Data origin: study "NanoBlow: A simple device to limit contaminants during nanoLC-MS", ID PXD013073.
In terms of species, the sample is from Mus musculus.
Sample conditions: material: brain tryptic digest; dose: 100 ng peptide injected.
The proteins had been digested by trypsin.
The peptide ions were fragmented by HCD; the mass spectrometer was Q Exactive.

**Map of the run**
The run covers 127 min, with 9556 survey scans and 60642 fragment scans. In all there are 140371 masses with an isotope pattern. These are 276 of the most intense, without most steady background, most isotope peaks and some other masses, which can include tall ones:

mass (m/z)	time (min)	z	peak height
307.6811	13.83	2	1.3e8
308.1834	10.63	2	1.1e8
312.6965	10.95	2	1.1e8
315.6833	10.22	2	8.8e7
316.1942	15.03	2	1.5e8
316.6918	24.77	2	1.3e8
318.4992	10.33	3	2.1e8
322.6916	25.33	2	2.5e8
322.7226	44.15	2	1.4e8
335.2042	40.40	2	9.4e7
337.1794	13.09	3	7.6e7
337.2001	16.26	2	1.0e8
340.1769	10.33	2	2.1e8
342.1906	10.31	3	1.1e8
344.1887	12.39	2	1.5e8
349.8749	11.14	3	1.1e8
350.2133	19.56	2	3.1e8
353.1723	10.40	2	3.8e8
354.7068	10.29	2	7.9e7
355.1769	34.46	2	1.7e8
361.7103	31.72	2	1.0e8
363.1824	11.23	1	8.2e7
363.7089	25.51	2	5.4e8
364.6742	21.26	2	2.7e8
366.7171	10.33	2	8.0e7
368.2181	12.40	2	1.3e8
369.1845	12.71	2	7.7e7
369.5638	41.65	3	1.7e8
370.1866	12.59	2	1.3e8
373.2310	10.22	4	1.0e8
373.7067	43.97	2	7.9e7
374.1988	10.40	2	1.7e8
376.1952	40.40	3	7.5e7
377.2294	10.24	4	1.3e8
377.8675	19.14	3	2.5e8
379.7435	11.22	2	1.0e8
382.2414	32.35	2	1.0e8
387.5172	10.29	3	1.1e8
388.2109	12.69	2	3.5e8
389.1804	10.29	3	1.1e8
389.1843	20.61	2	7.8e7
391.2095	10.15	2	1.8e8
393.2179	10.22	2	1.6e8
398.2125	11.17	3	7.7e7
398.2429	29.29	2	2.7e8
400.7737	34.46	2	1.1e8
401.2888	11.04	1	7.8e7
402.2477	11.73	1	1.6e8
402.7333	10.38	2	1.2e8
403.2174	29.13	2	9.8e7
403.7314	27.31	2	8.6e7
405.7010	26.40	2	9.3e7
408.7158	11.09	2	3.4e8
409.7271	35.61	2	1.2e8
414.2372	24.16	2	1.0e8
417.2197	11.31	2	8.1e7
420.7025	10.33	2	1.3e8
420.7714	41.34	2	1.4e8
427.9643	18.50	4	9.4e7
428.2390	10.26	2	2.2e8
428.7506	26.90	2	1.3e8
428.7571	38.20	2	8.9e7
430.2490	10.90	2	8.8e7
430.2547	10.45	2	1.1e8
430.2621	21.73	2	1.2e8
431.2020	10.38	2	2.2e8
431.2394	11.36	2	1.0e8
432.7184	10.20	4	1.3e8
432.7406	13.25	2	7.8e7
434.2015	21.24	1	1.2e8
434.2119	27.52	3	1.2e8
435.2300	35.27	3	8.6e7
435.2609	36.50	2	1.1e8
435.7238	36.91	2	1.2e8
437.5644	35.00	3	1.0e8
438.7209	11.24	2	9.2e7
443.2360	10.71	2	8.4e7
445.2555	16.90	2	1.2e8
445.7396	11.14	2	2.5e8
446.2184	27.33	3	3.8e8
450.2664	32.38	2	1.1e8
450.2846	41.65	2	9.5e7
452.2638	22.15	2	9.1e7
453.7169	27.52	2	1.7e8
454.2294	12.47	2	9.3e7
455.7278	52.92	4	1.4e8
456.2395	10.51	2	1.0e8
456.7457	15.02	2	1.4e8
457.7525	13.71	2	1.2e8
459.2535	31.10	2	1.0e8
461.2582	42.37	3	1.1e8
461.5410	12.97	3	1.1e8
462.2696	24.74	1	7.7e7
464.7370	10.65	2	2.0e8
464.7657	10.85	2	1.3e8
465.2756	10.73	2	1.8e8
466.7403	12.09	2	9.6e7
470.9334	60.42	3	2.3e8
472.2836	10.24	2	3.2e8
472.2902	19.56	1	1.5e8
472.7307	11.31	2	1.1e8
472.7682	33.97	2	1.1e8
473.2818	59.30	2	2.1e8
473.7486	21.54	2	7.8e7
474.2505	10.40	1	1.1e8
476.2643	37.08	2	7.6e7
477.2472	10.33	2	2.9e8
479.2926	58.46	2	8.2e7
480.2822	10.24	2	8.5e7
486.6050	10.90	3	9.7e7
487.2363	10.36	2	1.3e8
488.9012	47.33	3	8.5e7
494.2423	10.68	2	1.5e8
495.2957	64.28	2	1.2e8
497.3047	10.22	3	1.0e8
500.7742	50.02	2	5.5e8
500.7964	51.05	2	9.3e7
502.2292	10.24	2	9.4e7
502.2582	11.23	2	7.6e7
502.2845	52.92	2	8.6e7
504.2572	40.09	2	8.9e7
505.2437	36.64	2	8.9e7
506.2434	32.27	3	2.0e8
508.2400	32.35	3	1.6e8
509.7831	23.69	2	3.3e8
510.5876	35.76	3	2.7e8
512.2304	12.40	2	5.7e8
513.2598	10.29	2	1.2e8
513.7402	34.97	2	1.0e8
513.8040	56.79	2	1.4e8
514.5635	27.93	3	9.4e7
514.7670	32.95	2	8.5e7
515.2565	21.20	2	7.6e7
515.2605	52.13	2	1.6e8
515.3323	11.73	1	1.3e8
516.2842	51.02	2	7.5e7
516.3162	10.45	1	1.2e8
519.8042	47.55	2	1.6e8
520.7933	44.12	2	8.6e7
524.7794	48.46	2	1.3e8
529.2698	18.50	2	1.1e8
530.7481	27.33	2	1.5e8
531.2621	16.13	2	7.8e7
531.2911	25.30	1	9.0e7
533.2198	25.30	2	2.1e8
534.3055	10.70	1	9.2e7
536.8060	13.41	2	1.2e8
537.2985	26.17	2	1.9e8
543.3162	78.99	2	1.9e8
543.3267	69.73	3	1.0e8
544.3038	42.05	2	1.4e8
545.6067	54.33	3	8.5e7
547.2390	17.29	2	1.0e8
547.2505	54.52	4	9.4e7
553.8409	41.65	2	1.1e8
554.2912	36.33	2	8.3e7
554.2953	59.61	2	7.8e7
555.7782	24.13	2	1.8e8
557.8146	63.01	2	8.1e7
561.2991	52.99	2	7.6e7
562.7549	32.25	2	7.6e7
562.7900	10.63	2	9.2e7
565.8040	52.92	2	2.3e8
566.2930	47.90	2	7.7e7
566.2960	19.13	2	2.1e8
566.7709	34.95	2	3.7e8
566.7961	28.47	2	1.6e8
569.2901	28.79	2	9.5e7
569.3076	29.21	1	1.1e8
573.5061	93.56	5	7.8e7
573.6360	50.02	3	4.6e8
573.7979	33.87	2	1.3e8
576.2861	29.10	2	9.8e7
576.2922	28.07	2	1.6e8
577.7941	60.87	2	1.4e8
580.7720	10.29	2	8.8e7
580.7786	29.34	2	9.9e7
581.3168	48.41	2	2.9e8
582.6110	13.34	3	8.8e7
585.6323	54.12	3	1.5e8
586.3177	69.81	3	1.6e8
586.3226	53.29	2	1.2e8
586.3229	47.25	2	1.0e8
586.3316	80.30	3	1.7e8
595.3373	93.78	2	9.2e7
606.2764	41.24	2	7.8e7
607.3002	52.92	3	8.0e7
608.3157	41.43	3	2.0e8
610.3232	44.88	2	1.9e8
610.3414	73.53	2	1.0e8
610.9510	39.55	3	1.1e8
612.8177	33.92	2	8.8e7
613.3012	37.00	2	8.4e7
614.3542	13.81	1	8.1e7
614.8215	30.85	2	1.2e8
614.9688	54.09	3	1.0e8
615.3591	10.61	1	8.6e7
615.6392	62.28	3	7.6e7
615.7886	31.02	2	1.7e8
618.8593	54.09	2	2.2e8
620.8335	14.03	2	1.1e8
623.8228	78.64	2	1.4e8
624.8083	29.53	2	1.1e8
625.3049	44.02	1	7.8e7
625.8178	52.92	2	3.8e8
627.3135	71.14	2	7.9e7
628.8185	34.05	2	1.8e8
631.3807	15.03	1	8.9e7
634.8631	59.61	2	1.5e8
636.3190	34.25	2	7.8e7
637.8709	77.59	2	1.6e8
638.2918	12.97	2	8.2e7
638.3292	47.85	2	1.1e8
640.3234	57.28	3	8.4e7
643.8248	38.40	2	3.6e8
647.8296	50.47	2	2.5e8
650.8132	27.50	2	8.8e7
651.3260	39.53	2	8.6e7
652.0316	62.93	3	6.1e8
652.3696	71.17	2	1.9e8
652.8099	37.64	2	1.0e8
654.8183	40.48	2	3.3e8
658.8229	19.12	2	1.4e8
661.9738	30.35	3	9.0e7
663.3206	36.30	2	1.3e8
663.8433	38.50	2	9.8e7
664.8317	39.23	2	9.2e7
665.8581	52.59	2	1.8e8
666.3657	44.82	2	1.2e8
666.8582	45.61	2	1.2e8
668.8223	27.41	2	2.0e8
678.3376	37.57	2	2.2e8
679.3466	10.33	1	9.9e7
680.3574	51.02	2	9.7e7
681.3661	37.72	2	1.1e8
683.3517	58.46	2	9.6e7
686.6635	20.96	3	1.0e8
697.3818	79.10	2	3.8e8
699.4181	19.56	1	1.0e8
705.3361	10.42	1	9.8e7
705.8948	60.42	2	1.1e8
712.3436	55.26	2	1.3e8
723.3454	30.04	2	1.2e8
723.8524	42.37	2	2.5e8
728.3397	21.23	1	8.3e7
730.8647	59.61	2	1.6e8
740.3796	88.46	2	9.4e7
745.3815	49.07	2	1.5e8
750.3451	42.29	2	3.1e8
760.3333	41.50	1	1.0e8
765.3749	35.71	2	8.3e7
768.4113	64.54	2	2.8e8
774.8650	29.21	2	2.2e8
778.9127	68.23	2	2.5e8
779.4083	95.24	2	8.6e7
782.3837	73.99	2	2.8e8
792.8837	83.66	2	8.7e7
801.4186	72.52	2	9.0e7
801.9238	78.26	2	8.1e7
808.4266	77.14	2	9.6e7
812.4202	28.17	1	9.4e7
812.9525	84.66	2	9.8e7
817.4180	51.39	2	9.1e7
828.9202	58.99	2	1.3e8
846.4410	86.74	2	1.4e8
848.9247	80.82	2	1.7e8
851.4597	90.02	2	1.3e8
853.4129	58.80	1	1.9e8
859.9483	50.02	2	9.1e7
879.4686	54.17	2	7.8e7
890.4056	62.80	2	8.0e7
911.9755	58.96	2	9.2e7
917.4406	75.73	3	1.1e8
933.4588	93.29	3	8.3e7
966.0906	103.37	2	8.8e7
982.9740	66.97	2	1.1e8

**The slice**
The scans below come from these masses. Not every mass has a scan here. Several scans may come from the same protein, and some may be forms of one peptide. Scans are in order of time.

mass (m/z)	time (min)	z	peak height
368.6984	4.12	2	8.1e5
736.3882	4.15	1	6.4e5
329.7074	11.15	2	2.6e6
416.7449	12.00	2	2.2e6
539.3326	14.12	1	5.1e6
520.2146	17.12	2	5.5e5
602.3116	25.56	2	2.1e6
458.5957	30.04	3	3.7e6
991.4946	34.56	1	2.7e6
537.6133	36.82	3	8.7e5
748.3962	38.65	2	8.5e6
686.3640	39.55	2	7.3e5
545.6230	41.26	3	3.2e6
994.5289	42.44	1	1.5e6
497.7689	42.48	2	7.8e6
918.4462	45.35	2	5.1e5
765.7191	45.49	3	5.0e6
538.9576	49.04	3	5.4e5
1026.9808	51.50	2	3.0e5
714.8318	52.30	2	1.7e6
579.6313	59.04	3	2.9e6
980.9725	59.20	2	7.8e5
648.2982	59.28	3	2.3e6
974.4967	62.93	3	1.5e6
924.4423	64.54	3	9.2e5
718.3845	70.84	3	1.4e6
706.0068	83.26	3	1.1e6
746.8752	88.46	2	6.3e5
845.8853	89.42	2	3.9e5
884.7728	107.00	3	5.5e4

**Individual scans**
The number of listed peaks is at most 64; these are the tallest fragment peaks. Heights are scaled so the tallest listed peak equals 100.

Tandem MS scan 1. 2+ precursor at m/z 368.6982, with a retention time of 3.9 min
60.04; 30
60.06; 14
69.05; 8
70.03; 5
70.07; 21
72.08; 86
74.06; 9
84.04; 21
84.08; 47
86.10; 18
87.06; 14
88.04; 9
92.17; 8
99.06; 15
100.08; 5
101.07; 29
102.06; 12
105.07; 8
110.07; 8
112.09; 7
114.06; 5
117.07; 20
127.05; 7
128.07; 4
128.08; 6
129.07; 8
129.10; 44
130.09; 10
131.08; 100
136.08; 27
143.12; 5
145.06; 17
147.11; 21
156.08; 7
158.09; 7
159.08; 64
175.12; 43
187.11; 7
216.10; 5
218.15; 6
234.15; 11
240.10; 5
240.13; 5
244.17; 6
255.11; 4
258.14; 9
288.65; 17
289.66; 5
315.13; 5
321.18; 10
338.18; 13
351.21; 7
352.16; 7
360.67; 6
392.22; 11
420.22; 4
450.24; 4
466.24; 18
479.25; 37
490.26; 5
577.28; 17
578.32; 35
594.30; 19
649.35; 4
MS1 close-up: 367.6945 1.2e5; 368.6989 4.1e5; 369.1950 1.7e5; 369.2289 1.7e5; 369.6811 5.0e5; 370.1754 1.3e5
Assignments:
| m/z | ion |
|---|---|
| 147.11 | y1 +K |
| 234.15 | y2 +S |
| 321.18 | y3 +S |
| 392.22 | y4 +A |
| 479.25 | y5 +S |
| 578.32 | y6 +V |
| 289.66 | y6^2+ |
| 649.35 | y7 +A |
| 159.08 | b2 +SA |
| 258.14 | b3 +V |
| 129.10 | y1-H2O |
| 130.09 | y1-NH3 |
| 240.13 | b3-H2O |
| 60.04 | a1 |
| 131.08 | a2 |
| 187.11 | int. VS |
| 72.08 | imm. V |
| 84.08 | imm. K-NH3 |
Ranked matches:
1. SAVSASSK (confidence 0.99)
Protein: Cytochrome b-c1 complex subunit 7 (Uqcrb, Q9D855)

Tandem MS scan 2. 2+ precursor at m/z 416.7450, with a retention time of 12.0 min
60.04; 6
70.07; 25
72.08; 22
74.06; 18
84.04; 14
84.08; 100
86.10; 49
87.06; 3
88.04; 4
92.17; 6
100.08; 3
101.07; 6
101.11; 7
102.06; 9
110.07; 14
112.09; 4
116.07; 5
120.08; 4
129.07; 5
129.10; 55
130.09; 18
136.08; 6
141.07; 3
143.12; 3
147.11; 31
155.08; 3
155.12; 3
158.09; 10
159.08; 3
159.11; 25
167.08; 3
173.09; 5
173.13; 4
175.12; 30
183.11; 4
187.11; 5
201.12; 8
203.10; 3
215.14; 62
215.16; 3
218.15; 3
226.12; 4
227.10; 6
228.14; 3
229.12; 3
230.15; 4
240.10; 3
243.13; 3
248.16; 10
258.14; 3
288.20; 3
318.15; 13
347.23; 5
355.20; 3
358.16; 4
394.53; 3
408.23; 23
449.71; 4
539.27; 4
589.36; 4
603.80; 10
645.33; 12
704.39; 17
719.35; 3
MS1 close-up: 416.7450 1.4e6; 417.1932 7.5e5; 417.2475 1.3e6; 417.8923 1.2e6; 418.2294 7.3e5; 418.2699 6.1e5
Assignments:
| m/z | ion |
|---|---|
| 147.11 | y1 +K |
| 248.16 | y2 +T |
| 347.23 | y3 +V |
| 589.36 | y5 +IE |
| 704.39 | y6 +D |
| 129.10 | y1-H2O |
| 130.09 | y1-NH3 |
| 230.15 | y2-H2O |
| 226.12 | b2-H2O |
| 227.10 | b2-NH3 |
| 101.11 | a1 |
| 408.23 | prec-NH3^2+ |
| 358.16 | int. DIE |
| 72.08 | imm. V |
| 74.06 | imm. T |
| 84.04 | imm. E-H2O |
| 84.08 | imm. K-NH3 |
| 86.10 | imm. L/I |
| 88.04 | imm. D |
| 102.06 | imm. E |
Ranked matches:
1. KDIEVTK (confidence 0.98)
Protein: Electrogenic aspartate/glutamate antiporter SLC25A12, mitochondrial (Slc25a12, Q8BH59)

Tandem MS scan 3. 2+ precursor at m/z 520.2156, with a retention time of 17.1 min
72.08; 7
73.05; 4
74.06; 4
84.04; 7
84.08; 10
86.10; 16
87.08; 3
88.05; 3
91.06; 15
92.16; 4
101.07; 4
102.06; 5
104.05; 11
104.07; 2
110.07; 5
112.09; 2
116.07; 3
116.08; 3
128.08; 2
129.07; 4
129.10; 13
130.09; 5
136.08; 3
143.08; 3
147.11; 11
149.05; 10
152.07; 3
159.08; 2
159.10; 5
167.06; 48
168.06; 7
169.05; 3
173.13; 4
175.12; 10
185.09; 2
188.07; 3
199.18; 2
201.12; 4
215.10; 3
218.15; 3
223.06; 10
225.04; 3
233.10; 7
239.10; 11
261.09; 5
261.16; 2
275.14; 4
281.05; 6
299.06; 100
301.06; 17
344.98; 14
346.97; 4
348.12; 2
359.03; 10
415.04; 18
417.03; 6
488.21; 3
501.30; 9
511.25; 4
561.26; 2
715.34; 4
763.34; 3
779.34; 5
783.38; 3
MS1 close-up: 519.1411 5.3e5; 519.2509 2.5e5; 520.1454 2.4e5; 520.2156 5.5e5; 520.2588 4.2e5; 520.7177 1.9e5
Assignments:
| m/z | ion |
|---|---|
| 175.12 | y1 +R |
| 561.26 | y4 +EQE |
| 779.34 | y6 +AM[Oxidation] |
| 261.09 | b2 +ME |
| 715.34 | y6-CH4SO |
| 233.10 | a2 |
| 488.21 | prec-CH4SO^2+ |
| 84.04 | imm. E-H2O |
| 101.07 | imm. Q |
| 102.06 | imm. E |
| 104.05 | imm. M |
| 112.09 | imm. R-NH3 |
Ranked matches:
1. MEAM[Oxidation]EQER (confidence 0.85)
Protein: Rabphilin-3A (Rph3a, P47708)

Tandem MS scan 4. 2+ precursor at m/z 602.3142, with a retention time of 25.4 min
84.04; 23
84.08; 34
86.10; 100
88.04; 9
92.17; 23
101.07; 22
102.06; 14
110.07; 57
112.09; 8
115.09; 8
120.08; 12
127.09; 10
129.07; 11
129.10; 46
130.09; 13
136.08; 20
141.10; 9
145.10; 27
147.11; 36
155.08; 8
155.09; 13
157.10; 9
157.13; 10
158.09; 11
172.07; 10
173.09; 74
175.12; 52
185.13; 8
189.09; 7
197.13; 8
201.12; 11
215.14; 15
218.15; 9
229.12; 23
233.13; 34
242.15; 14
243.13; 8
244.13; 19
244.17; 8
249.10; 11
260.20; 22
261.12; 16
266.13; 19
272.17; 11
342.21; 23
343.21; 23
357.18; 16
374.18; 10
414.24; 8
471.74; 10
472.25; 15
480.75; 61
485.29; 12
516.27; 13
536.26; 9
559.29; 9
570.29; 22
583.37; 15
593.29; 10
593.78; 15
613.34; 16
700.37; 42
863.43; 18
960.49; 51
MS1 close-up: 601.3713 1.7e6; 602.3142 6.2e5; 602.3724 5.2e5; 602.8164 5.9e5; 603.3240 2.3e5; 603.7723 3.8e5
Assignments:
| m/z | ion |
|---|---|
| 175.12 | y1 +R |
| 343.21 | y3 +PA |
| 414.24 | y4 +A |
| 485.29 | y5 +A |
| 613.34 | y6 +Q |
| 700.37 | y7 +S |
| 863.43 | y8 +Y |
| 960.49 | y9 +P |
| 480.75 | y9^2+ |
| 516.27 | y10^2+ +A |
| 173.09 | b2 +TA |
| 244.13 | b3 +A |
| 158.09 | y1-NH3 |
| 471.74 | y9-H2O^2+ |
| 155.08 | b2-H2O |
| 145.10 | a2 |
| 593.29 | prec-H2O^2+ |
| 84.04 | imm. Q-NH3 |
| 101.07 | imm. Q |
| 112.09 | imm. R-NH3 |
| 136.08 | imm. Y |
Ranked matches:
1. TAAPYSQAAPAR (confidence 0.99)
Protein: Rabphilin-3A (Rph3a, P47708)

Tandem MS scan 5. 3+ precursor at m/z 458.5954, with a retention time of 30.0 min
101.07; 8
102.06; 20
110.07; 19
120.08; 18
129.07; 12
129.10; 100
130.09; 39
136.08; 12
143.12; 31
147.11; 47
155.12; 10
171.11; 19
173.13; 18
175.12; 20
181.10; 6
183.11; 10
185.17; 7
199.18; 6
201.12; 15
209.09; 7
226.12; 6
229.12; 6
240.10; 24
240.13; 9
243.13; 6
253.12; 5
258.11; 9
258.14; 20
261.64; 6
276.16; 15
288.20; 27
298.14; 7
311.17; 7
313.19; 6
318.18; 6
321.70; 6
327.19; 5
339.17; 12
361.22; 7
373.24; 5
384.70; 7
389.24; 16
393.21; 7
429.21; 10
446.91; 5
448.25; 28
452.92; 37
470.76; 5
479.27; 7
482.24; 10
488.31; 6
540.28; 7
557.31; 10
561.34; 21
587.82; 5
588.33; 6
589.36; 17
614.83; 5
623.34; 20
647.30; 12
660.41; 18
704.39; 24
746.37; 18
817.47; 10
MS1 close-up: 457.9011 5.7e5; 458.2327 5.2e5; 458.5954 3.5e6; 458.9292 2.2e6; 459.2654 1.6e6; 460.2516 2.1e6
Assignments:
| m/z | ion |
|---|---|
| 147.11 | y1 +K |
| 276.16 | y2 +E |
| 389.24 | y3 +L |
| 488.31 | y4 +V |
| 589.36 | y5 +T |
| 704.39 | y6 +D |
| 817.47 | y7 +L |
| 587.82 | y10^2+ +NDK |
| 623.34 | y11^2+ +A |
| 429.21 | b4 |
| 557.31 | b5 +K |
| 393.21 | b7^2+ +LD |
| 129.10 | y1-H2O |
| 130.09 | y1-NH3 |
| 258.14 | y2-H2O |
| 614.83 | y11-NH3^2+ |
| 183.11 | b2-NH3 |
| 540.28 | b5-NH3 |
| 327.19 | b6-NH3^2+ |
| 384.70 | b7-NH3^2+ |
| 452.92 | prec-NH3^3+ |
| 102.06 | imm. E |
Ranked matches:
1. KANDKLDTVLEK (confidence 0.99)
Protein: Microtubule-associated protein 2 (Map2, P20357)

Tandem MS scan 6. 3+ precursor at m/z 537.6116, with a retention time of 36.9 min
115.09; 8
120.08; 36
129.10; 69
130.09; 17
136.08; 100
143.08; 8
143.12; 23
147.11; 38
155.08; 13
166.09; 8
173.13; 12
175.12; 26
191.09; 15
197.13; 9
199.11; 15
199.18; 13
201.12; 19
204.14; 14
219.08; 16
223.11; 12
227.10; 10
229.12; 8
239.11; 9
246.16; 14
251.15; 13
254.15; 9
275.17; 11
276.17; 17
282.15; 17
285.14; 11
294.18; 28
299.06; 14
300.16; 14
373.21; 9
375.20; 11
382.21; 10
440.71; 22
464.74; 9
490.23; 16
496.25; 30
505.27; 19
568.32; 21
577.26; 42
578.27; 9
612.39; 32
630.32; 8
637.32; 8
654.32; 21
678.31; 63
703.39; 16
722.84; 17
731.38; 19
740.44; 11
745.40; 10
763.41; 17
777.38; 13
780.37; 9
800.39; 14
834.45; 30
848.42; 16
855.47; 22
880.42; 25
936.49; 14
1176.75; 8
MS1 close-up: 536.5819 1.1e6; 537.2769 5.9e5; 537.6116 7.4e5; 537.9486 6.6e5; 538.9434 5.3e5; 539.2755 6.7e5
Assignments:
| m/z | ion |
|---|---|
| 175.12 | y1 +R |
| 246.16 | y2 +A |
| 375.20 | y3 +E |
| 490.23 | y4 +D |
| 577.26 | y5 +S |
| 678.31 | y6 +T |
| 777.38 | y7 +V |
| 848.42 | y8 +A |
| 496.25 | b5 |
| 763.41 | b8 +PVA |
| 382.21 | b8^2+ |
| 834.45 | b9 +A |
| 745.40 | b8-H2O |
| 373.21 | b8-H2O^2+ |
Ranked matches:
1. ASVHTPVAAVTSDEAR (confidence 0.99)
Protein: Arf-GAP with coiled-coil, ANK repeat and PH domain-containing protein (Acap2, A0A338P6P6)

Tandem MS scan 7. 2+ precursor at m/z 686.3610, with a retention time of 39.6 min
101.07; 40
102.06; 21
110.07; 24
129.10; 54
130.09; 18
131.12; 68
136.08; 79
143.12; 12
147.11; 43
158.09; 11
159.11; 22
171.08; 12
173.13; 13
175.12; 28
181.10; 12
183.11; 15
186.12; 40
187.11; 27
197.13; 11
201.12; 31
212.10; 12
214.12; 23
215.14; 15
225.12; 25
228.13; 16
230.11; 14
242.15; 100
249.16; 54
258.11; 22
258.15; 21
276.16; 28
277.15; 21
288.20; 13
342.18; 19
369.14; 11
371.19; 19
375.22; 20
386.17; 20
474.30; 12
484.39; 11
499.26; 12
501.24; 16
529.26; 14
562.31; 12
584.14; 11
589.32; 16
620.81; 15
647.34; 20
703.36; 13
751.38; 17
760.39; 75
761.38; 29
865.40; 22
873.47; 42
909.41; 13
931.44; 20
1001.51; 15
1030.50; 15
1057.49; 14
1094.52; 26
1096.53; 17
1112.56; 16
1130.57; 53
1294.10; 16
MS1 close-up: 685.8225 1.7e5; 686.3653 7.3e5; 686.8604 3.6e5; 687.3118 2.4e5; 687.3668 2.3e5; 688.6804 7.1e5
Assignments:
| m/z | ion |
|---|---|
| 147.11 | y1 +K |
| 276.16 | y2 +E |
| 375.22 | y3 +V |
| 474.30 | y4 +V |
| 589.32 | y5 +D |
| 703.36 | y6 +N |
| 760.39 | y7 +G |
| 873.47 | y8 +L |
| 1130.57 | y10 +EQ |
| 242.15 | b2 +LQ |
| 371.19 | b3 +E |
| 499.26 | b4 +Q |
| 129.10 | y1-H2O |
| 130.09 | y1-NH3 |
| 258.15 | y2-H2O |
| 1112.56 | y10-H2O |
| 620.81 | y11-H2O^2+ |
| 225.12 | b2-NH3 |
| 386.17 | int. QEQ |
| 101.07 | imm. Q |
| 102.06 | imm. E |
Ranked matches:
1. LQEQLGNDVVEK (confidence 0.99)
Protein: Phosphomannomutase 2 (Pmm2, Q9Z2M7)

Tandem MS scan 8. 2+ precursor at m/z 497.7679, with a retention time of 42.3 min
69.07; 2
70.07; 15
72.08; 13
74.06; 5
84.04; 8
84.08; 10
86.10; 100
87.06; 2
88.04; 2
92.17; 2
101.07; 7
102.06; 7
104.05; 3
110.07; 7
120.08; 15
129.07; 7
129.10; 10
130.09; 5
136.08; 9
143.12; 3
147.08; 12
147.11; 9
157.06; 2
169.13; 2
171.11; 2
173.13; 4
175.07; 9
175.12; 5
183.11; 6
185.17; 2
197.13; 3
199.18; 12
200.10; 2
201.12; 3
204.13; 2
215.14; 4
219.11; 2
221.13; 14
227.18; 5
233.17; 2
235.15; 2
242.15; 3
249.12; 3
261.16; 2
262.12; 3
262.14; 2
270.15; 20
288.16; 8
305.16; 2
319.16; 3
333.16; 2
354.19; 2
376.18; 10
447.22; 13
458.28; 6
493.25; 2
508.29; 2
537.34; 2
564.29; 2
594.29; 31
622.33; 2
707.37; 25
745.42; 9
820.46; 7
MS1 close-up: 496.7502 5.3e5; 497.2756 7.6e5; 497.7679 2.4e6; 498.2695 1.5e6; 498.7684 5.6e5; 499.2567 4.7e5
Assignments:
| m/z | ion |
|---|---|
| 147.11 | y1 +K |
| 262.14 | y2 +D |
| 319.16 | y3 +G |
| 376.18 | y4 +G |
| 447.22 | y5 +A |
| 594.29 | y6 +F |
| 707.37 | y7 +I |
| 354.19 | y7^2+ |
| 820.46 | y8 +I |
| 175.07 | b2 +SS |
| 288.16 | b3 +I |
| 129.10 | y1-H2O |
| 130.09 | y1-NH3 |
| 157.06 | b2-H2O |
| 270.15 | b3-H2O |
| 147.08 | a2 |
| 101.07 | int. AG-CO |
| 129.07 | int. AG |
| 173.13 | int. SI-CO |
| 183.11 | int. SI-H2O |
| 199.18 | int. II-CO |
| 201.12 | int. SI |
| 219.11 | int. FA |
| 227.18 | int. II |
| 233.17 | int. IF-CO |
| 261.16 | int. IF |
| 333.16 | int. FAGG |
| 84.08 | imm. K-NH3 |
| 86.10 | imm. L/I |
| 88.04 | imm. D |
| 120.08 | imm. F |
Ranked matches:
1. SSIIFAGGDK (confidence 0.99)
Protein: Neuronal growth regulator 1 (Negr1, Q80Z24)

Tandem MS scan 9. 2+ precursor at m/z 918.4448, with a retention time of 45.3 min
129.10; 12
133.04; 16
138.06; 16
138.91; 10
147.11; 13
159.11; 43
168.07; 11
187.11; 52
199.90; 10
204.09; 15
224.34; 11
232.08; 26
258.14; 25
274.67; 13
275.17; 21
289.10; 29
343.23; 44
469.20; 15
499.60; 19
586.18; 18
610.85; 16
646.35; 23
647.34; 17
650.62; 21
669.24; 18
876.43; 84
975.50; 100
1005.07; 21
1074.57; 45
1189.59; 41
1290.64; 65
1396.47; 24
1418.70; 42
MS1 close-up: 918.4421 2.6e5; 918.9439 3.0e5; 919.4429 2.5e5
Assignments:
| m/z | ion |
|---|---|
| 147.11 | y1 +K |
| 343.23 | y3 +PV |
| 646.35 | y6 +STD |
| 876.43 | y8 +TE |
| 975.50 | y9 +V |
| 1074.57 | y10 +V |
| 1189.59 | y11 +D |
| 1290.64 | y12 +T |
| 1418.70 | y13 +Q |
| 187.11 | b2 +SV |
| 258.14 | b3 +A |
| 129.10 | y1-H2O |
| 159.11 | a2 |
| 232.08 | int. AC[Carbamidomethyl] |
| 289.10 | int. C[Carbamidomethyl]Q |
| 133.04 | imm. C(cam) |
Ranked matches:
1. SVAC[Carbamidomethyl]QTDVVTESTDPVK (confidence 0.99)
Protein: Cortactin-binding protein 2 (Cttnbp2, B9EJA2)

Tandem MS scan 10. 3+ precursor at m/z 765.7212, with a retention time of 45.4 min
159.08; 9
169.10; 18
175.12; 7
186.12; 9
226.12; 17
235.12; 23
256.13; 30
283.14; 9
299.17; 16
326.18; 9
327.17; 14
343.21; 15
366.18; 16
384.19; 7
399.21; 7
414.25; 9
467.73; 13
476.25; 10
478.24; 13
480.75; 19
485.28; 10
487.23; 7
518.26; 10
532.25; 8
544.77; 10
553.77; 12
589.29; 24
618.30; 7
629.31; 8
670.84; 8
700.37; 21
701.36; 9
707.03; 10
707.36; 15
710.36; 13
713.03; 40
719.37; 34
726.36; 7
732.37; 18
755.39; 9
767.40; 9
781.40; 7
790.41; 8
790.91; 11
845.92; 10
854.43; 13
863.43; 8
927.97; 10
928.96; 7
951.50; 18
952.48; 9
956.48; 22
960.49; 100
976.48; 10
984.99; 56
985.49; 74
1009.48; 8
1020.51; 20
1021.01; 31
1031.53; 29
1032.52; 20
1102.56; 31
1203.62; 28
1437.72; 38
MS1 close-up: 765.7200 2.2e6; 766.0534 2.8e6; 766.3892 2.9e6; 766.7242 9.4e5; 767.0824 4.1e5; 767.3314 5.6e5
Against scan 4, the neutral mass is about 1091.53 Da heavier. The peaks in common include that scan's y1, y3, y4, y5, y7, y8, y9 and y9^2+.
Assignments:
| m/z | ion |
|---|---|
| 175.12 | y1 +R |
| 343.21 | y3 +PA |
| 414.25 | y4 +A |
| 485.28 | y5 +A |
| 700.37 | y7 +SQ |
| 863.43 | y8 +Y |
| 960.49 | y9 +P |
| 480.75 | y9^2+ |
| 1031.53 | y10 +A |
| 1102.56 | y11 +A |
| 1203.62 | y12 +T |
| 670.84 | y13^2+ +H |
| 1437.72 | y14 +P |
| 719.37 | y14^2+ |
| 790.41 | y16^2+ +AA |
| 854.43 | y17^2+ +Q |
| 927.97 | y18^2+ +F |
| 956.48 | y19^2+ +G |
| 984.99 | y20^2+ +G |
| 1020.51 | y21^2+ +A |
| 713.03 | y22^3+ +P |
| 159.08 | b2 +TG |
| 256.13 | b3 +P |
| 327.17 | b4 +A |
| 384.19 | b5 +G |
| 326.18 | y3-NH3 |
| 710.36 | y14-H2O^2+ |
| 781.40 | y16-H2O^2+ |
| 845.92 | y17-NH3^2+ |
| 976.48 | y20-NH3^2+ |
| 366.18 | b5-H2O |
| 299.17 | a4 |
| 169.10 | int. PA |
| 226.12 | int. GPA |
| 235.12 | int. PH |
| 283.14 | int. GPAG |
| 478.24 | int. PHTAA |
| 790.91 | y16^2+ 13C |
| 985.49 | y20^2+ 13C |
| 1021.01 | y21^2+ 13C |
Ranked matches:
1. TGPAGGFQAAPHTAAPYSQAAPAR (confidence 0.99)
Protein: Rabphilin-3A (Rph3a, P47708)

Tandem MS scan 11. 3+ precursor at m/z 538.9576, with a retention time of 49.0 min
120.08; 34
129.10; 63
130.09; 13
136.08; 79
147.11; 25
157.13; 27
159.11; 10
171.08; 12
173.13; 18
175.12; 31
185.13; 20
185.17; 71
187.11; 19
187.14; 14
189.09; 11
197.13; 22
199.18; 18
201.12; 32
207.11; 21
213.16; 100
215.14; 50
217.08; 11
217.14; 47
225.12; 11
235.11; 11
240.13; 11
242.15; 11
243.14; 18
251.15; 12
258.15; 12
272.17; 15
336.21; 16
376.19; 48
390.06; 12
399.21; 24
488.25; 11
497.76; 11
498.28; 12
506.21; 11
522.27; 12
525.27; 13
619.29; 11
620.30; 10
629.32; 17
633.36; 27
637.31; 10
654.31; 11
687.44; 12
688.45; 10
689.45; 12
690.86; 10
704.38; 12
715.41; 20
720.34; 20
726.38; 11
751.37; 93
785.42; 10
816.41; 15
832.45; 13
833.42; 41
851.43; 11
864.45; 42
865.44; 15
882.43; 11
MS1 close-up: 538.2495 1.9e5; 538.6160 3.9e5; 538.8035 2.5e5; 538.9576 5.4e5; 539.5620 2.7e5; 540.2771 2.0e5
Assignments:
| m/z | ion |
|---|---|
| 147.11 | y1 +K |
| 376.19 | y6^2+ |
| 620.30 | y10^2+ |
| 751.37 | b6 |
| 864.45 | b7 +L |
| 129.10 | y1-H2O |
| 130.09 | y1-NH3 |
| 120.08 | imm. F |
| 136.08 | imm. Y |
Ranked matches:
1. LYVEVM[Oxidation]LSC[Carbamidomethyl]PLFK (confidence 0.80)
Protein: Thiosulfate sulfurtransferase/rhodanese-like domain-containing protein 2 (Tstd2, Q3U269), if the peptide is right

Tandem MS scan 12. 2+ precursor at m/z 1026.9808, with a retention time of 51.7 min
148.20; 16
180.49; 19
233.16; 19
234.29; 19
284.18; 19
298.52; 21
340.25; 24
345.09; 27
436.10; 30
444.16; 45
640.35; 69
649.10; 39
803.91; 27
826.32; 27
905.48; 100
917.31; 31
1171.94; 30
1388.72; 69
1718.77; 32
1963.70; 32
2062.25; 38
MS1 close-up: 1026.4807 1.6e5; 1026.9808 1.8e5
Assignments:
| m/z | ion |
|---|---|
| 640.35 | y6 |
| 905.48 | y9 +PPA |
| 1388.72 | y14 |
| 436.10 | b3 +DC[Carbamidomethyl]C[Carbamidomethyl] |
Ranked matches:
1. DC[Carbamidomethyl]C[Carbamidomethyl]VEPGSELPPAPPPSSR as its M+1 isotope (confidence 0.60)
Protein: Calcium/calmodulin-dependent protein kinase type 1 (Camk1, Q91YS8), if the peptide is right

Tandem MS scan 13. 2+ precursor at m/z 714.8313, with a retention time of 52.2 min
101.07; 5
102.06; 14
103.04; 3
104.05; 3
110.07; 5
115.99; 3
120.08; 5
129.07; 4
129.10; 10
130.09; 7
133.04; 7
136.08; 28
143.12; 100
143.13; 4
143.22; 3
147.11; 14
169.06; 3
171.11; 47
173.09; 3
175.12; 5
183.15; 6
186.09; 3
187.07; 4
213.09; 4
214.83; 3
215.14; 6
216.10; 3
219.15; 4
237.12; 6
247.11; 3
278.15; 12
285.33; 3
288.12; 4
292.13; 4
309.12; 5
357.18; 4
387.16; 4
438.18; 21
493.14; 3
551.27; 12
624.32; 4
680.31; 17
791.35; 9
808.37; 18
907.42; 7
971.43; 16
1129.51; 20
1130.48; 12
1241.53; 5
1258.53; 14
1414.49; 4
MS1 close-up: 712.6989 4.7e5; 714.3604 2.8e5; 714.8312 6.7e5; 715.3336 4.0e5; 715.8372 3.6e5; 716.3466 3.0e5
Assignments:
| m/z | ion |
|---|---|
| 147.11 | y1 +K |
| 278.15 | y2 +M |
| 438.18 | y3 +C[Carbamidomethyl] |
| 551.27 | y4 +L |
| 680.31 | y5 +E |
| 808.37 | y6 +Q |
| 971.43 | y7 +Y |
| 1129.51 | y9 +GT |
| 171.11 | b2 +GI |
| 357.18 | b4 +EG |
| 129.10 | y1-H2O |
| 130.09 | y1-NH3 |
| 791.35 | y6-NH3 |
| 1241.53 | y10-NH3 |
| 143.12 | a2 |
| 169.06 | int. EG-H2O |
| 187.07 | int. EG |
| 288.12 | int. EGT |
| 292.13 | int. YQ |
| 101.07 | imm. Q |
| 102.06 | imm. E |
| 104.05 | imm. M |
| 133.04 | imm. C(cam) |
| 136.08 | imm. Y |
Ranked matches:
1. GIEGTYQELC[Carbamidomethyl]MK (confidence 0.99)
Protein: Long-chain-fatty-acid--CoA ligase 6 (Acsl6, Q91WC3)

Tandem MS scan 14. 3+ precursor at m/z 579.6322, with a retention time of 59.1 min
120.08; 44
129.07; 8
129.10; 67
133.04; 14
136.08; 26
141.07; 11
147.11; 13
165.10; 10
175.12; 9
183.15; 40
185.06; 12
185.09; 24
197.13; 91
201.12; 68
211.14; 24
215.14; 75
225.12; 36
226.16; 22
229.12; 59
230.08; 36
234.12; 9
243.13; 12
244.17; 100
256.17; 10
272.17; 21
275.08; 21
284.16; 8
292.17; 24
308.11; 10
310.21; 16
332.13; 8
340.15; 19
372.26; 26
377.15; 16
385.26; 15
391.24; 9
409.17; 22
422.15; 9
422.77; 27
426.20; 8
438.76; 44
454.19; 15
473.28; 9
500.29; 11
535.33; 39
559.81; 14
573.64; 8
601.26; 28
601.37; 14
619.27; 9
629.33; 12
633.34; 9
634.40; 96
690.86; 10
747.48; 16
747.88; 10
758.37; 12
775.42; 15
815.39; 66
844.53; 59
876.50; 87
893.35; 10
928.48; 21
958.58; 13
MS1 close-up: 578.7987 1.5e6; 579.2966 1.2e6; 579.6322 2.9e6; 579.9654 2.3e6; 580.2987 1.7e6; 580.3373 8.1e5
Assignments:
| m/z | ion |
|---|---|
| 147.11 | y1 +K |
| 244.17 | y2 +P |
| 372.26 | y3 +K |
| 535.33 | y4 +Y |
| 634.40 | y5 +V |
| 747.48 | y6 +I |
| 844.53 | y7 +P |
| 422.77 | y7^2+ |
| 958.58 | y8 +N |
| 559.81 | y9^2+ +C[Carbamidomethyl] |
| 633.34 | y10^2+ +F |
| 747.88 | y12^2+ +DN |
| 243.13 | b2 +EL |
| 619.27 | b5 +DNF |
| 893.35 | b7 +C[Carbamidomethyl]N |
| 129.10 | y1-H2O |
| 226.16 | y2-H2O |
| 225.12 | b2-H2O |
| 340.15 | b3-H2O |
| 454.19 | b4-H2O |
| 601.26 | b5-H2O |
| 215.14 | a2 |
| 183.15 | int. PI-CO |
| 201.12 | int. LD-CO |
| 211.14 | int. PI |
| 229.12 | int. LD |
| 230.08 | int. DN |
| 275.08 | int. C[Carbamidomethyl]N |
| 292.17 | int. YK |
| 308.11 | int. FC[Carbamidomethyl] |
| 310.21 | int. PIV |
| 377.15 | int. DNF |
| 391.24 | int. VYK |
| 422.15 | int. NFC[Carbamidomethyl] |
| 473.28 | int. PIVY |
| 601.37 | int. PIVYK |
| 120.08 | imm. F |
| 133.04 | imm. C(cam) |
| 136.08 | imm. Y |
Ranked matches:
1. ELDNFC[Carbamidomethyl]NPIVYKPK (confidence 0.99)
Protein: Heat shock 70 kDa protein 4L (Hspa4l, P48722)

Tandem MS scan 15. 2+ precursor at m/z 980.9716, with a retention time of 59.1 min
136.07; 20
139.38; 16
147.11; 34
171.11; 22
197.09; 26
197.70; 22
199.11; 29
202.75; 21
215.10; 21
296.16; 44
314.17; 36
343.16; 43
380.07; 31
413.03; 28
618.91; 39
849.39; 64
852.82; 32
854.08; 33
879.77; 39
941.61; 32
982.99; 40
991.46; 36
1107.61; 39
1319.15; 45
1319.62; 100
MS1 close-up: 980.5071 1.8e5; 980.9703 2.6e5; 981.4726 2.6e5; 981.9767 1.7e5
Assignments:
| m/z | ion |
|---|---|
| 147.11 | y1 +K |
| 849.39 | y8 |
| 991.46 | y10 +AA |
| 1319.62 | y13 +QAE |
| 199.11 | b2 +TP |
| 343.16 | b4 +GS |
| 171.11 | a2 |
Ranked matches:
1. TPGSWLQAEAAGQSSDDIK (confidence 0.90)
Protein: WAS/WASL-interacting protein family member 3 (Wipf3, P0C7L0)

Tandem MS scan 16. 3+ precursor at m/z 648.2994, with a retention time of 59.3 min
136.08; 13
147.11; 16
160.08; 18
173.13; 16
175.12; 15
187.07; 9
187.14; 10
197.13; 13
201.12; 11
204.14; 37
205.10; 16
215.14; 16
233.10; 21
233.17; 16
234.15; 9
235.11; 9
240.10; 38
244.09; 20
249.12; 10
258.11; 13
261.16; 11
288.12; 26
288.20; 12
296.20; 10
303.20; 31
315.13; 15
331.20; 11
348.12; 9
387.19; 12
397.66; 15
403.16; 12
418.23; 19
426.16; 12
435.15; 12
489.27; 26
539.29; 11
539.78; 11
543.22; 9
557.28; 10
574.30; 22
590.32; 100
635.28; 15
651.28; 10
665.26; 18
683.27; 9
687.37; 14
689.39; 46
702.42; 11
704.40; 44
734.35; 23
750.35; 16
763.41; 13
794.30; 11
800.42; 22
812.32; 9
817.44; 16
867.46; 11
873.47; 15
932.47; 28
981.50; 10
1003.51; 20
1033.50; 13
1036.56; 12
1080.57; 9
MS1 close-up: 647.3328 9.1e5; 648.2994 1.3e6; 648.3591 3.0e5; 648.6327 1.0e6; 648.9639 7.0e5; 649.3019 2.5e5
Assignments:
| m/z | ion |
|---|---|
| 147.11 | y1 +K |
| 204.14 | y2 +G |
| 303.20 | y3 +V |
| 418.23 | y4 +D |
| 489.27 | y5 +A |
| 590.32 | y6 +T |
| 689.39 | y7 +V |
| 817.44 | y8 +Q |
| 932.47 | y9 +D |
| 1003.51 | y10 +A |
| 233.10 | b2 +MT |
| 348.12 | b3 +D |
| 435.15 | b4 +S |
| 683.27 | b6 +FT |
| 812.32 | b7 +E |
| 800.42 | y8-NH3 |
| 557.28 | y11-H2O^2+ |
| 665.26 | b6-H2O |
| 794.30 | b7-H2O |
| 205.10 | a2 |
| 173.13 | int. VT-CO |
| 187.07 | int. AD |
| 201.12 | int. VT |
| 235.11 | int. SF |
| 240.10 | int. EQ-H2O |
| 244.09 | int. DQ |
| 249.12 | int. FT |
| 258.11 | int. EQ |
| 288.12 | int. TAD |
| 315.13 | int. QAD |
| 387.19 | int. VTAD |
Ranked matches:
1. MTDSFTEQADQVTADVGK (confidence 0.99)
Protein: Dihydropteridine reductase (Qdpr, Q8BVI4)

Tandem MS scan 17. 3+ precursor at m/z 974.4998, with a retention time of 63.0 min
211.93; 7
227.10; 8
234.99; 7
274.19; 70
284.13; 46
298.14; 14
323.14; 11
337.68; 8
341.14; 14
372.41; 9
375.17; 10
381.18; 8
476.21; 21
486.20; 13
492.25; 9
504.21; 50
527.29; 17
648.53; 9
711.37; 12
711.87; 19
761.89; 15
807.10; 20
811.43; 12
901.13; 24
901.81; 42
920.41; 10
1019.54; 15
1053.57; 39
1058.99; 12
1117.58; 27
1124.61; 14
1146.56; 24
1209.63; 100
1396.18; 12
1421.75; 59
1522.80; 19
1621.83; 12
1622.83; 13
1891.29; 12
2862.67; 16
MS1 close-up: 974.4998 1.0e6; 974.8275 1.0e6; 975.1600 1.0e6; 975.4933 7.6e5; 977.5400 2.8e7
Assignments:
| m/z | ion |
|---|---|
| 274.19 | y2 +VR |
| 1053.57 | y9 |
| 527.29 | y9^2+ |
| 1124.61 | y10 +A |
| 1421.75 | y13 +PEA |
| 711.37 | y13^2+ |
| 1522.80 | y14 +T |
| 761.89 | y14^2+ |
| 1621.83 | y15 +V |
| 811.43 | y15^2+ |
| 1019.54 | y19^2+ |
| 1117.58 | y21^2+ +PV |
| 1209.63 | y23^2+ +PS |
| 901.13 | y26^3+ +PGE |
| 375.17 | b4 |
| 504.21 | b5 +E |
| 486.20 | b5-H2O |
| 476.21 | a5 |
| 227.10 | int. EP |
| 284.13 | int. PGE |
| 298.14 | int. PEA |
| 341.14 | int. GPGE |
| 381.18 | int. PGEP |
| 711.87 | y13^2+ 13C |
| 1622.83 | y15 13C |
Ranked matches:
1. YGPGEPSPVSETVVTPEAAPEKNPVDVR (confidence 0.90)
Protein: a variant or close relative of Neural cell adhesion molecule L1 (L1cam, P11627)

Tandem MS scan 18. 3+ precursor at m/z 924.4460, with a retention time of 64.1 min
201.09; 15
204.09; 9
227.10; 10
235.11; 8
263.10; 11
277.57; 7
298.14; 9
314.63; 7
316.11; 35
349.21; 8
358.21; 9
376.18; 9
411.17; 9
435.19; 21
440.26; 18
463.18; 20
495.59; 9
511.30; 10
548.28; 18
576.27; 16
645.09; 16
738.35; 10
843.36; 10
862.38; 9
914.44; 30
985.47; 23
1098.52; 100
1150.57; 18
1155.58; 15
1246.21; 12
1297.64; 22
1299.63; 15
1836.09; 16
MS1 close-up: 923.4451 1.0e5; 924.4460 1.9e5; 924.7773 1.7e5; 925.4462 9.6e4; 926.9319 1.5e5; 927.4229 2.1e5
Assignments:
| m/z | ion |
|---|---|
| 440.26 | y4 |
| 511.30 | y5 +A |
| 1297.64 | y12 |
| 914.44 | y17^2+ |
| 985.47 | y19^2+ +AA |
| 1098.52 | y21^2+ +PE |
| 201.09 | b2 +AE |
| 316.11 | b3 +D |
| 463.18 | b4 +F |
| 576.27 | b5 +L |
| 435.19 | a4 |
| 227.10 | int. PE |
| 235.11 | int. DF-CO |
| 263.10 | int. DF |
| 298.14 | int. PEA |
| 358.21 | int. FLP |
| 376.18 | int. DFL |
Ranked matches:
1. AEDFLPEAASLSENPESSKEEAPPAR (confidence 0.90)
Protein: Bridge-like lipid transfer protein family member 3B (Bltp3b, A2RSJ4)

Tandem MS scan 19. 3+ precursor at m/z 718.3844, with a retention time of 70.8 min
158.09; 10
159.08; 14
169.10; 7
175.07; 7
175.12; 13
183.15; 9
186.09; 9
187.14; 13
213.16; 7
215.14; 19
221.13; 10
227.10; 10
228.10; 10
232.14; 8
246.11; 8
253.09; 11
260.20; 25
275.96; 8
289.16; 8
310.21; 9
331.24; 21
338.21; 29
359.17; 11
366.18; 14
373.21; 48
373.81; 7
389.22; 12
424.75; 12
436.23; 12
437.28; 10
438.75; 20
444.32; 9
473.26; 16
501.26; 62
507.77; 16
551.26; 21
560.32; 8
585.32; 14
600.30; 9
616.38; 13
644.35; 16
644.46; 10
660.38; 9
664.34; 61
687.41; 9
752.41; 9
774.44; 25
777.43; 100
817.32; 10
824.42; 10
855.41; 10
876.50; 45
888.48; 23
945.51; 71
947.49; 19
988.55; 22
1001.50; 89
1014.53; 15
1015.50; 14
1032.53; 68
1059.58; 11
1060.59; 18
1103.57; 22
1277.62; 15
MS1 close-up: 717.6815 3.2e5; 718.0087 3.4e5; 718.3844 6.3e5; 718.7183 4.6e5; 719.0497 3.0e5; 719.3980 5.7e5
Assignments:
| m/z | ion |
|---|---|
| 260.20 | y2 +LK |
| 331.24 | y3 +A |
| 444.32 | y4 +L |
| 687.41 | y6 +NE |
| 774.44 | y7 +S |
| 888.48 | y8 +N |
| 945.51 | y9 +G |
| 473.26 | y9^2+ |
| 1032.53 | y10 +S |
| 1103.57 | y11 +A |
| 1277.62 | y13 +SS |
| 186.09 | b2 +NA |
| 436.23 | b4 +IH |
| 551.26 | b5 +D |
| 664.34 | b6 +I |
| 777.43 | b7 +L |
| 389.22 | b7^2+ |
| 876.50 | b8 +V |
| 438.75 | b8^2+ |
| 855.41 | b17^2+ |
| 1014.53 | y10-H2O |
| 1015.50 | y10-NH3 |
| 507.77 | y10-H2O^2+ |
| 158.09 | a2 |
| 159.08 | int. SA |
| 175.07 | int. SS |
| 213.16 | int. LV |
| 228.10 | int. SSA-H2O |
| 246.11 | int. SSA |
| 253.09 | int. HD |
| 366.18 | int. IHD |
Ranked matches:
1. NAIHDILVSSASGNSNELALK (confidence 0.99)
Protein: cAMP-dependent protein kinase inhibitor alpha (Pkia, P63248)

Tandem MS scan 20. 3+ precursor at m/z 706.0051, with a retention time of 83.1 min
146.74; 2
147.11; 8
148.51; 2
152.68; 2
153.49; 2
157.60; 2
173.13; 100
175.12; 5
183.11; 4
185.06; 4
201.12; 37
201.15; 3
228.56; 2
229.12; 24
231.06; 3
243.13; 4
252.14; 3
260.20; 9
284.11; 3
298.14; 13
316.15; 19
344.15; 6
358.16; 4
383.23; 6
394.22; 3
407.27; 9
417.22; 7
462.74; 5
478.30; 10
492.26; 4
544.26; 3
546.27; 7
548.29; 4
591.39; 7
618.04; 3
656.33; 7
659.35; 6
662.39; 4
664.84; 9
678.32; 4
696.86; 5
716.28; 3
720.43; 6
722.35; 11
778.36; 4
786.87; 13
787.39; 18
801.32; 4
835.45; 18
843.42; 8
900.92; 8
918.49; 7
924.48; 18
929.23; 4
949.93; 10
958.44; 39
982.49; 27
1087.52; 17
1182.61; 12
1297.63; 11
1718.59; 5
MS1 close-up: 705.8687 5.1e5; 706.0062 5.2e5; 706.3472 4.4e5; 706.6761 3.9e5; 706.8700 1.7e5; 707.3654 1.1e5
Assignments:
| m/z | ion |
|---|---|
| 175.12 | y1 +R |
| 417.22 | y3 +QN |
| 546.27 | y4 +E |
| 659.35 | y5 +L |
| 787.39 | y6 +Q |
| 924.48 | y7 +H |
| 462.74 | y7^2+ |
| 1087.52 | y8 +Y |
| 664.84 | y10^2+ +QL |
| 722.35 | y11^2+ +D |
| 786.87 | y12^2+ +E |
| 843.42 | y13^2+ +L |
| 900.92 | y14^2+ +D |
| 958.44 | y15^2+ +D |
| 201.12 | b2 +SI |
| 316.15 | b3 +D |
| 544.26 | b5 +DL |
| 1182.61 | y9-H2O |
| 656.33 | y10-NH3^2+ |
| 778.36 | y12-NH3^2+ |
| 949.93 | y15-NH3^2+ |
| 183.11 | b2-H2O |
| 298.14 | b3-H2O |
| 173.13 | a2 |
| 229.12 | int. ID |
| 231.06 | int. DD |
| 243.13 | int. LE |
| 344.15 | int. IDD |
| 358.16 | int. DLE |
Ranked matches:
1. SIDDLEDQLYHQLEQNR (confidence 0.99)
Protein: Tropomyosin 1, alpha (Tpm1, E9Q452)

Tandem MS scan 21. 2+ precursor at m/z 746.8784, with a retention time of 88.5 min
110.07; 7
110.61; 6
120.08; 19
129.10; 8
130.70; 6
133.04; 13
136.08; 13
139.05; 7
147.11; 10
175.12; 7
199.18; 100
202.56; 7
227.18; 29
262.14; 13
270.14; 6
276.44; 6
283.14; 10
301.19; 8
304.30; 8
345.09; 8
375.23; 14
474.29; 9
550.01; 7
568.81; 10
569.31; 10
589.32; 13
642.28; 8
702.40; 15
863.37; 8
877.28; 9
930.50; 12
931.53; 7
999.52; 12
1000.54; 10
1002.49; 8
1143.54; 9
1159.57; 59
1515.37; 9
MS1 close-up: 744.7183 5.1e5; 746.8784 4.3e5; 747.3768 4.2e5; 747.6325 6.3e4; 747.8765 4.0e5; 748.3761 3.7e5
Assignments:
| m/z | ion |
|---|---|
| 147.11 | y1 +K |
| 262.14 | y2 +D |
| 375.23 | y3 +L |
| 474.29 | y4 +V |
| 129.10 | y1-H2O |
Ranked matches:
1. KWM[Oxidation]SQNPMVLDK (confidence 0.55)
2. KWMSQNPM[Oxidation]VLDK (confidence 0.20)
Too few site-determining ions to place the modification firmly.
Protein: Anoctamin-3 (Ano3, A2AHL1), if the peptide is right

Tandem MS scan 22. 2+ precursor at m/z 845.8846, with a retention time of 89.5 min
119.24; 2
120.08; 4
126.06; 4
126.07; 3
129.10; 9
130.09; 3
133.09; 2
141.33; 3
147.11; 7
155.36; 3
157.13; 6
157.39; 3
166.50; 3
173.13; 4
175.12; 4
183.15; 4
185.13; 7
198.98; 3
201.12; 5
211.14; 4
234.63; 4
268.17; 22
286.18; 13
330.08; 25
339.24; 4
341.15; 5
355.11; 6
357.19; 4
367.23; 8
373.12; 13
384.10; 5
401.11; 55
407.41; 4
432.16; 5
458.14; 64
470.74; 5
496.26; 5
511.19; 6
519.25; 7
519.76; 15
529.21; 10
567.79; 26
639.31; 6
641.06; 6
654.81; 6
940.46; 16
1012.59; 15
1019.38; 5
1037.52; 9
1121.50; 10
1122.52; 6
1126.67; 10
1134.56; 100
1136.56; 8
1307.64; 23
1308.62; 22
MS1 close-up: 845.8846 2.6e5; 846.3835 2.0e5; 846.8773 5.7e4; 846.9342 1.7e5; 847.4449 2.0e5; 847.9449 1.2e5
Assignments:
| m/z | ion |
|---|---|
| 147.11 | y1 +K |
| 496.26 | y3 +WY |
| 940.46 | y7 |
| 470.74 | y7^2+ |
| 1037.52 | y8 +P |
| 1134.56 | y9 +P |
| 567.79 | y9^2+ |
| 330.08 | b3 +C[Pyro-carbamidomethyl]EG |
| 401.11 | b4 +A |
| 458.14 | b5 +G |
| 129.10 | y1-H2O |
| 130.09 | y1-NH3 |
| 373.12 | a4 |
| 120.08 | imm. F |
Ranked matches:
1. C[Pyro-carbamidomethyl]EGAGVPPPAFEWYK (confidence 0.70)
Protein: Neuronal growth regulator 1 (Negr1, Q80Z24), if the peptide is right

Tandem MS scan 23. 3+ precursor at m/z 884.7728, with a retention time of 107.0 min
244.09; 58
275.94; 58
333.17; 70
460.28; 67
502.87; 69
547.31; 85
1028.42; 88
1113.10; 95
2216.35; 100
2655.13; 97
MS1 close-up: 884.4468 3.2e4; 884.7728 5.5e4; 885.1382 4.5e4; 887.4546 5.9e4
Assignments:
| m/z | ion |
|---|---|
| 460.28 | y4 |
| 547.31 | y5 +S |
Ranked matches:
1. GAVQPQC[Carbamidomethyl]HLYPLPQEAWESALEK as its M+1 isotope (confidence 0.30)
Protein: Acyloxyacyl hydrolase (Aoah, O35298), if the peptide is right

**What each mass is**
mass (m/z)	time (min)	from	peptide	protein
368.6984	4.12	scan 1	SAVSASSK	Uqcrb
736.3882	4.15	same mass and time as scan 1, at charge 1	SAVSASSK	Uqcrb
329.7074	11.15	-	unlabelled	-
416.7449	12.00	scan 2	KDIEVTK	Slc25a12
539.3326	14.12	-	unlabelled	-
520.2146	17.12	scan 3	MEAM[Oxidation]EQER	Rph3a
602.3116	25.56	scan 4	TAAPYSQAAPAR	Rph3a
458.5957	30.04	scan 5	KANDKLDTVLEK	Map2
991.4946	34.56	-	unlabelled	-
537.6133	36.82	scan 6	ASVHTPVAAVTSDEAR	Acap2
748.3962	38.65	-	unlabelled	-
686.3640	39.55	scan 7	LQEQLGNDVVEK	Pmm2
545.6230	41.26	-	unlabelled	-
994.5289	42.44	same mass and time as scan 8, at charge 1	SSIIFAGGDK	Negr1
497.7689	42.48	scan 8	SSIIFAGGDK	Negr1
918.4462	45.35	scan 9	SVAC[Carbamidomethyl]QTDVVTESTDPVK	Cttnbp2
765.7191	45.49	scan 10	TGPAGGFQAAPHTAAPYSQAAPAR	Rph3a
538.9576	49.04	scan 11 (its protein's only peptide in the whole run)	LYVEVM[Oxidation]LSC[Carbamidomethyl]PLFK (uncertain)	Tstd2, if the peptide is right (rests on one peptide)
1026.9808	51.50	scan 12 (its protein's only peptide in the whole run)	DC[Carbamidomethyl]C[Carbamidomethyl]VEPGSELPPAPPPSSR as its M+1 isotope (uncertain)	Camk1, if the peptide is right (rests on one peptide)
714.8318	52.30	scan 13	GIEGTYQELC[Carbamidomethyl]MK	Acsl6
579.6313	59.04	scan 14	ELDNFC[Carbamidomethyl]NPIVYKPK	Hspa4l
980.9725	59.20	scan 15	TPGSWLQAEAAGQSSDDIK	Wipf3
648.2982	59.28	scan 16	MTDSFTEQADQVTADVGK	Qdpr
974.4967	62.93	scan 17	YGPGEPSPVSETVVTPEAAPEKNPVDVR	a variant or close relative of L1cam
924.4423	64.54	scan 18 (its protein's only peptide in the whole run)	AEDFLPEAASLSENPESSKEEAPPAR	Bltp3b (rests on one peptide)
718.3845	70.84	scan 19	NAIHDILVSSASGNSNELALK	Pkia
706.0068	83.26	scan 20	SIDDLEDQLYHQLEQNR	Tpm1
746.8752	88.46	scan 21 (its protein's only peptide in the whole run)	KWM[Oxidation]SQNPMVLDK (uncertain)	Ano3, if the peptide is right (rests on one peptide)
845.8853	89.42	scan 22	C[Pyro-carbamidomethyl]EGAGVPPPAFEWYK (uncertain)	Negr1, if the peptide is right
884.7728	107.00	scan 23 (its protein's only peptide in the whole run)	GAVQPQC[Carbamidomethyl]HLYPLPQEAWESALEK as its M+1 isotope (only a guess)	Aoah, if the peptide is right (rests on one peptide)

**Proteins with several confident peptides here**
- Scans 3, 4 and 10: 3 peptides of Rabphilin-3A (Rph3a, P47708). These scans cover residues 64-71 and 334-357 of its 681 residues.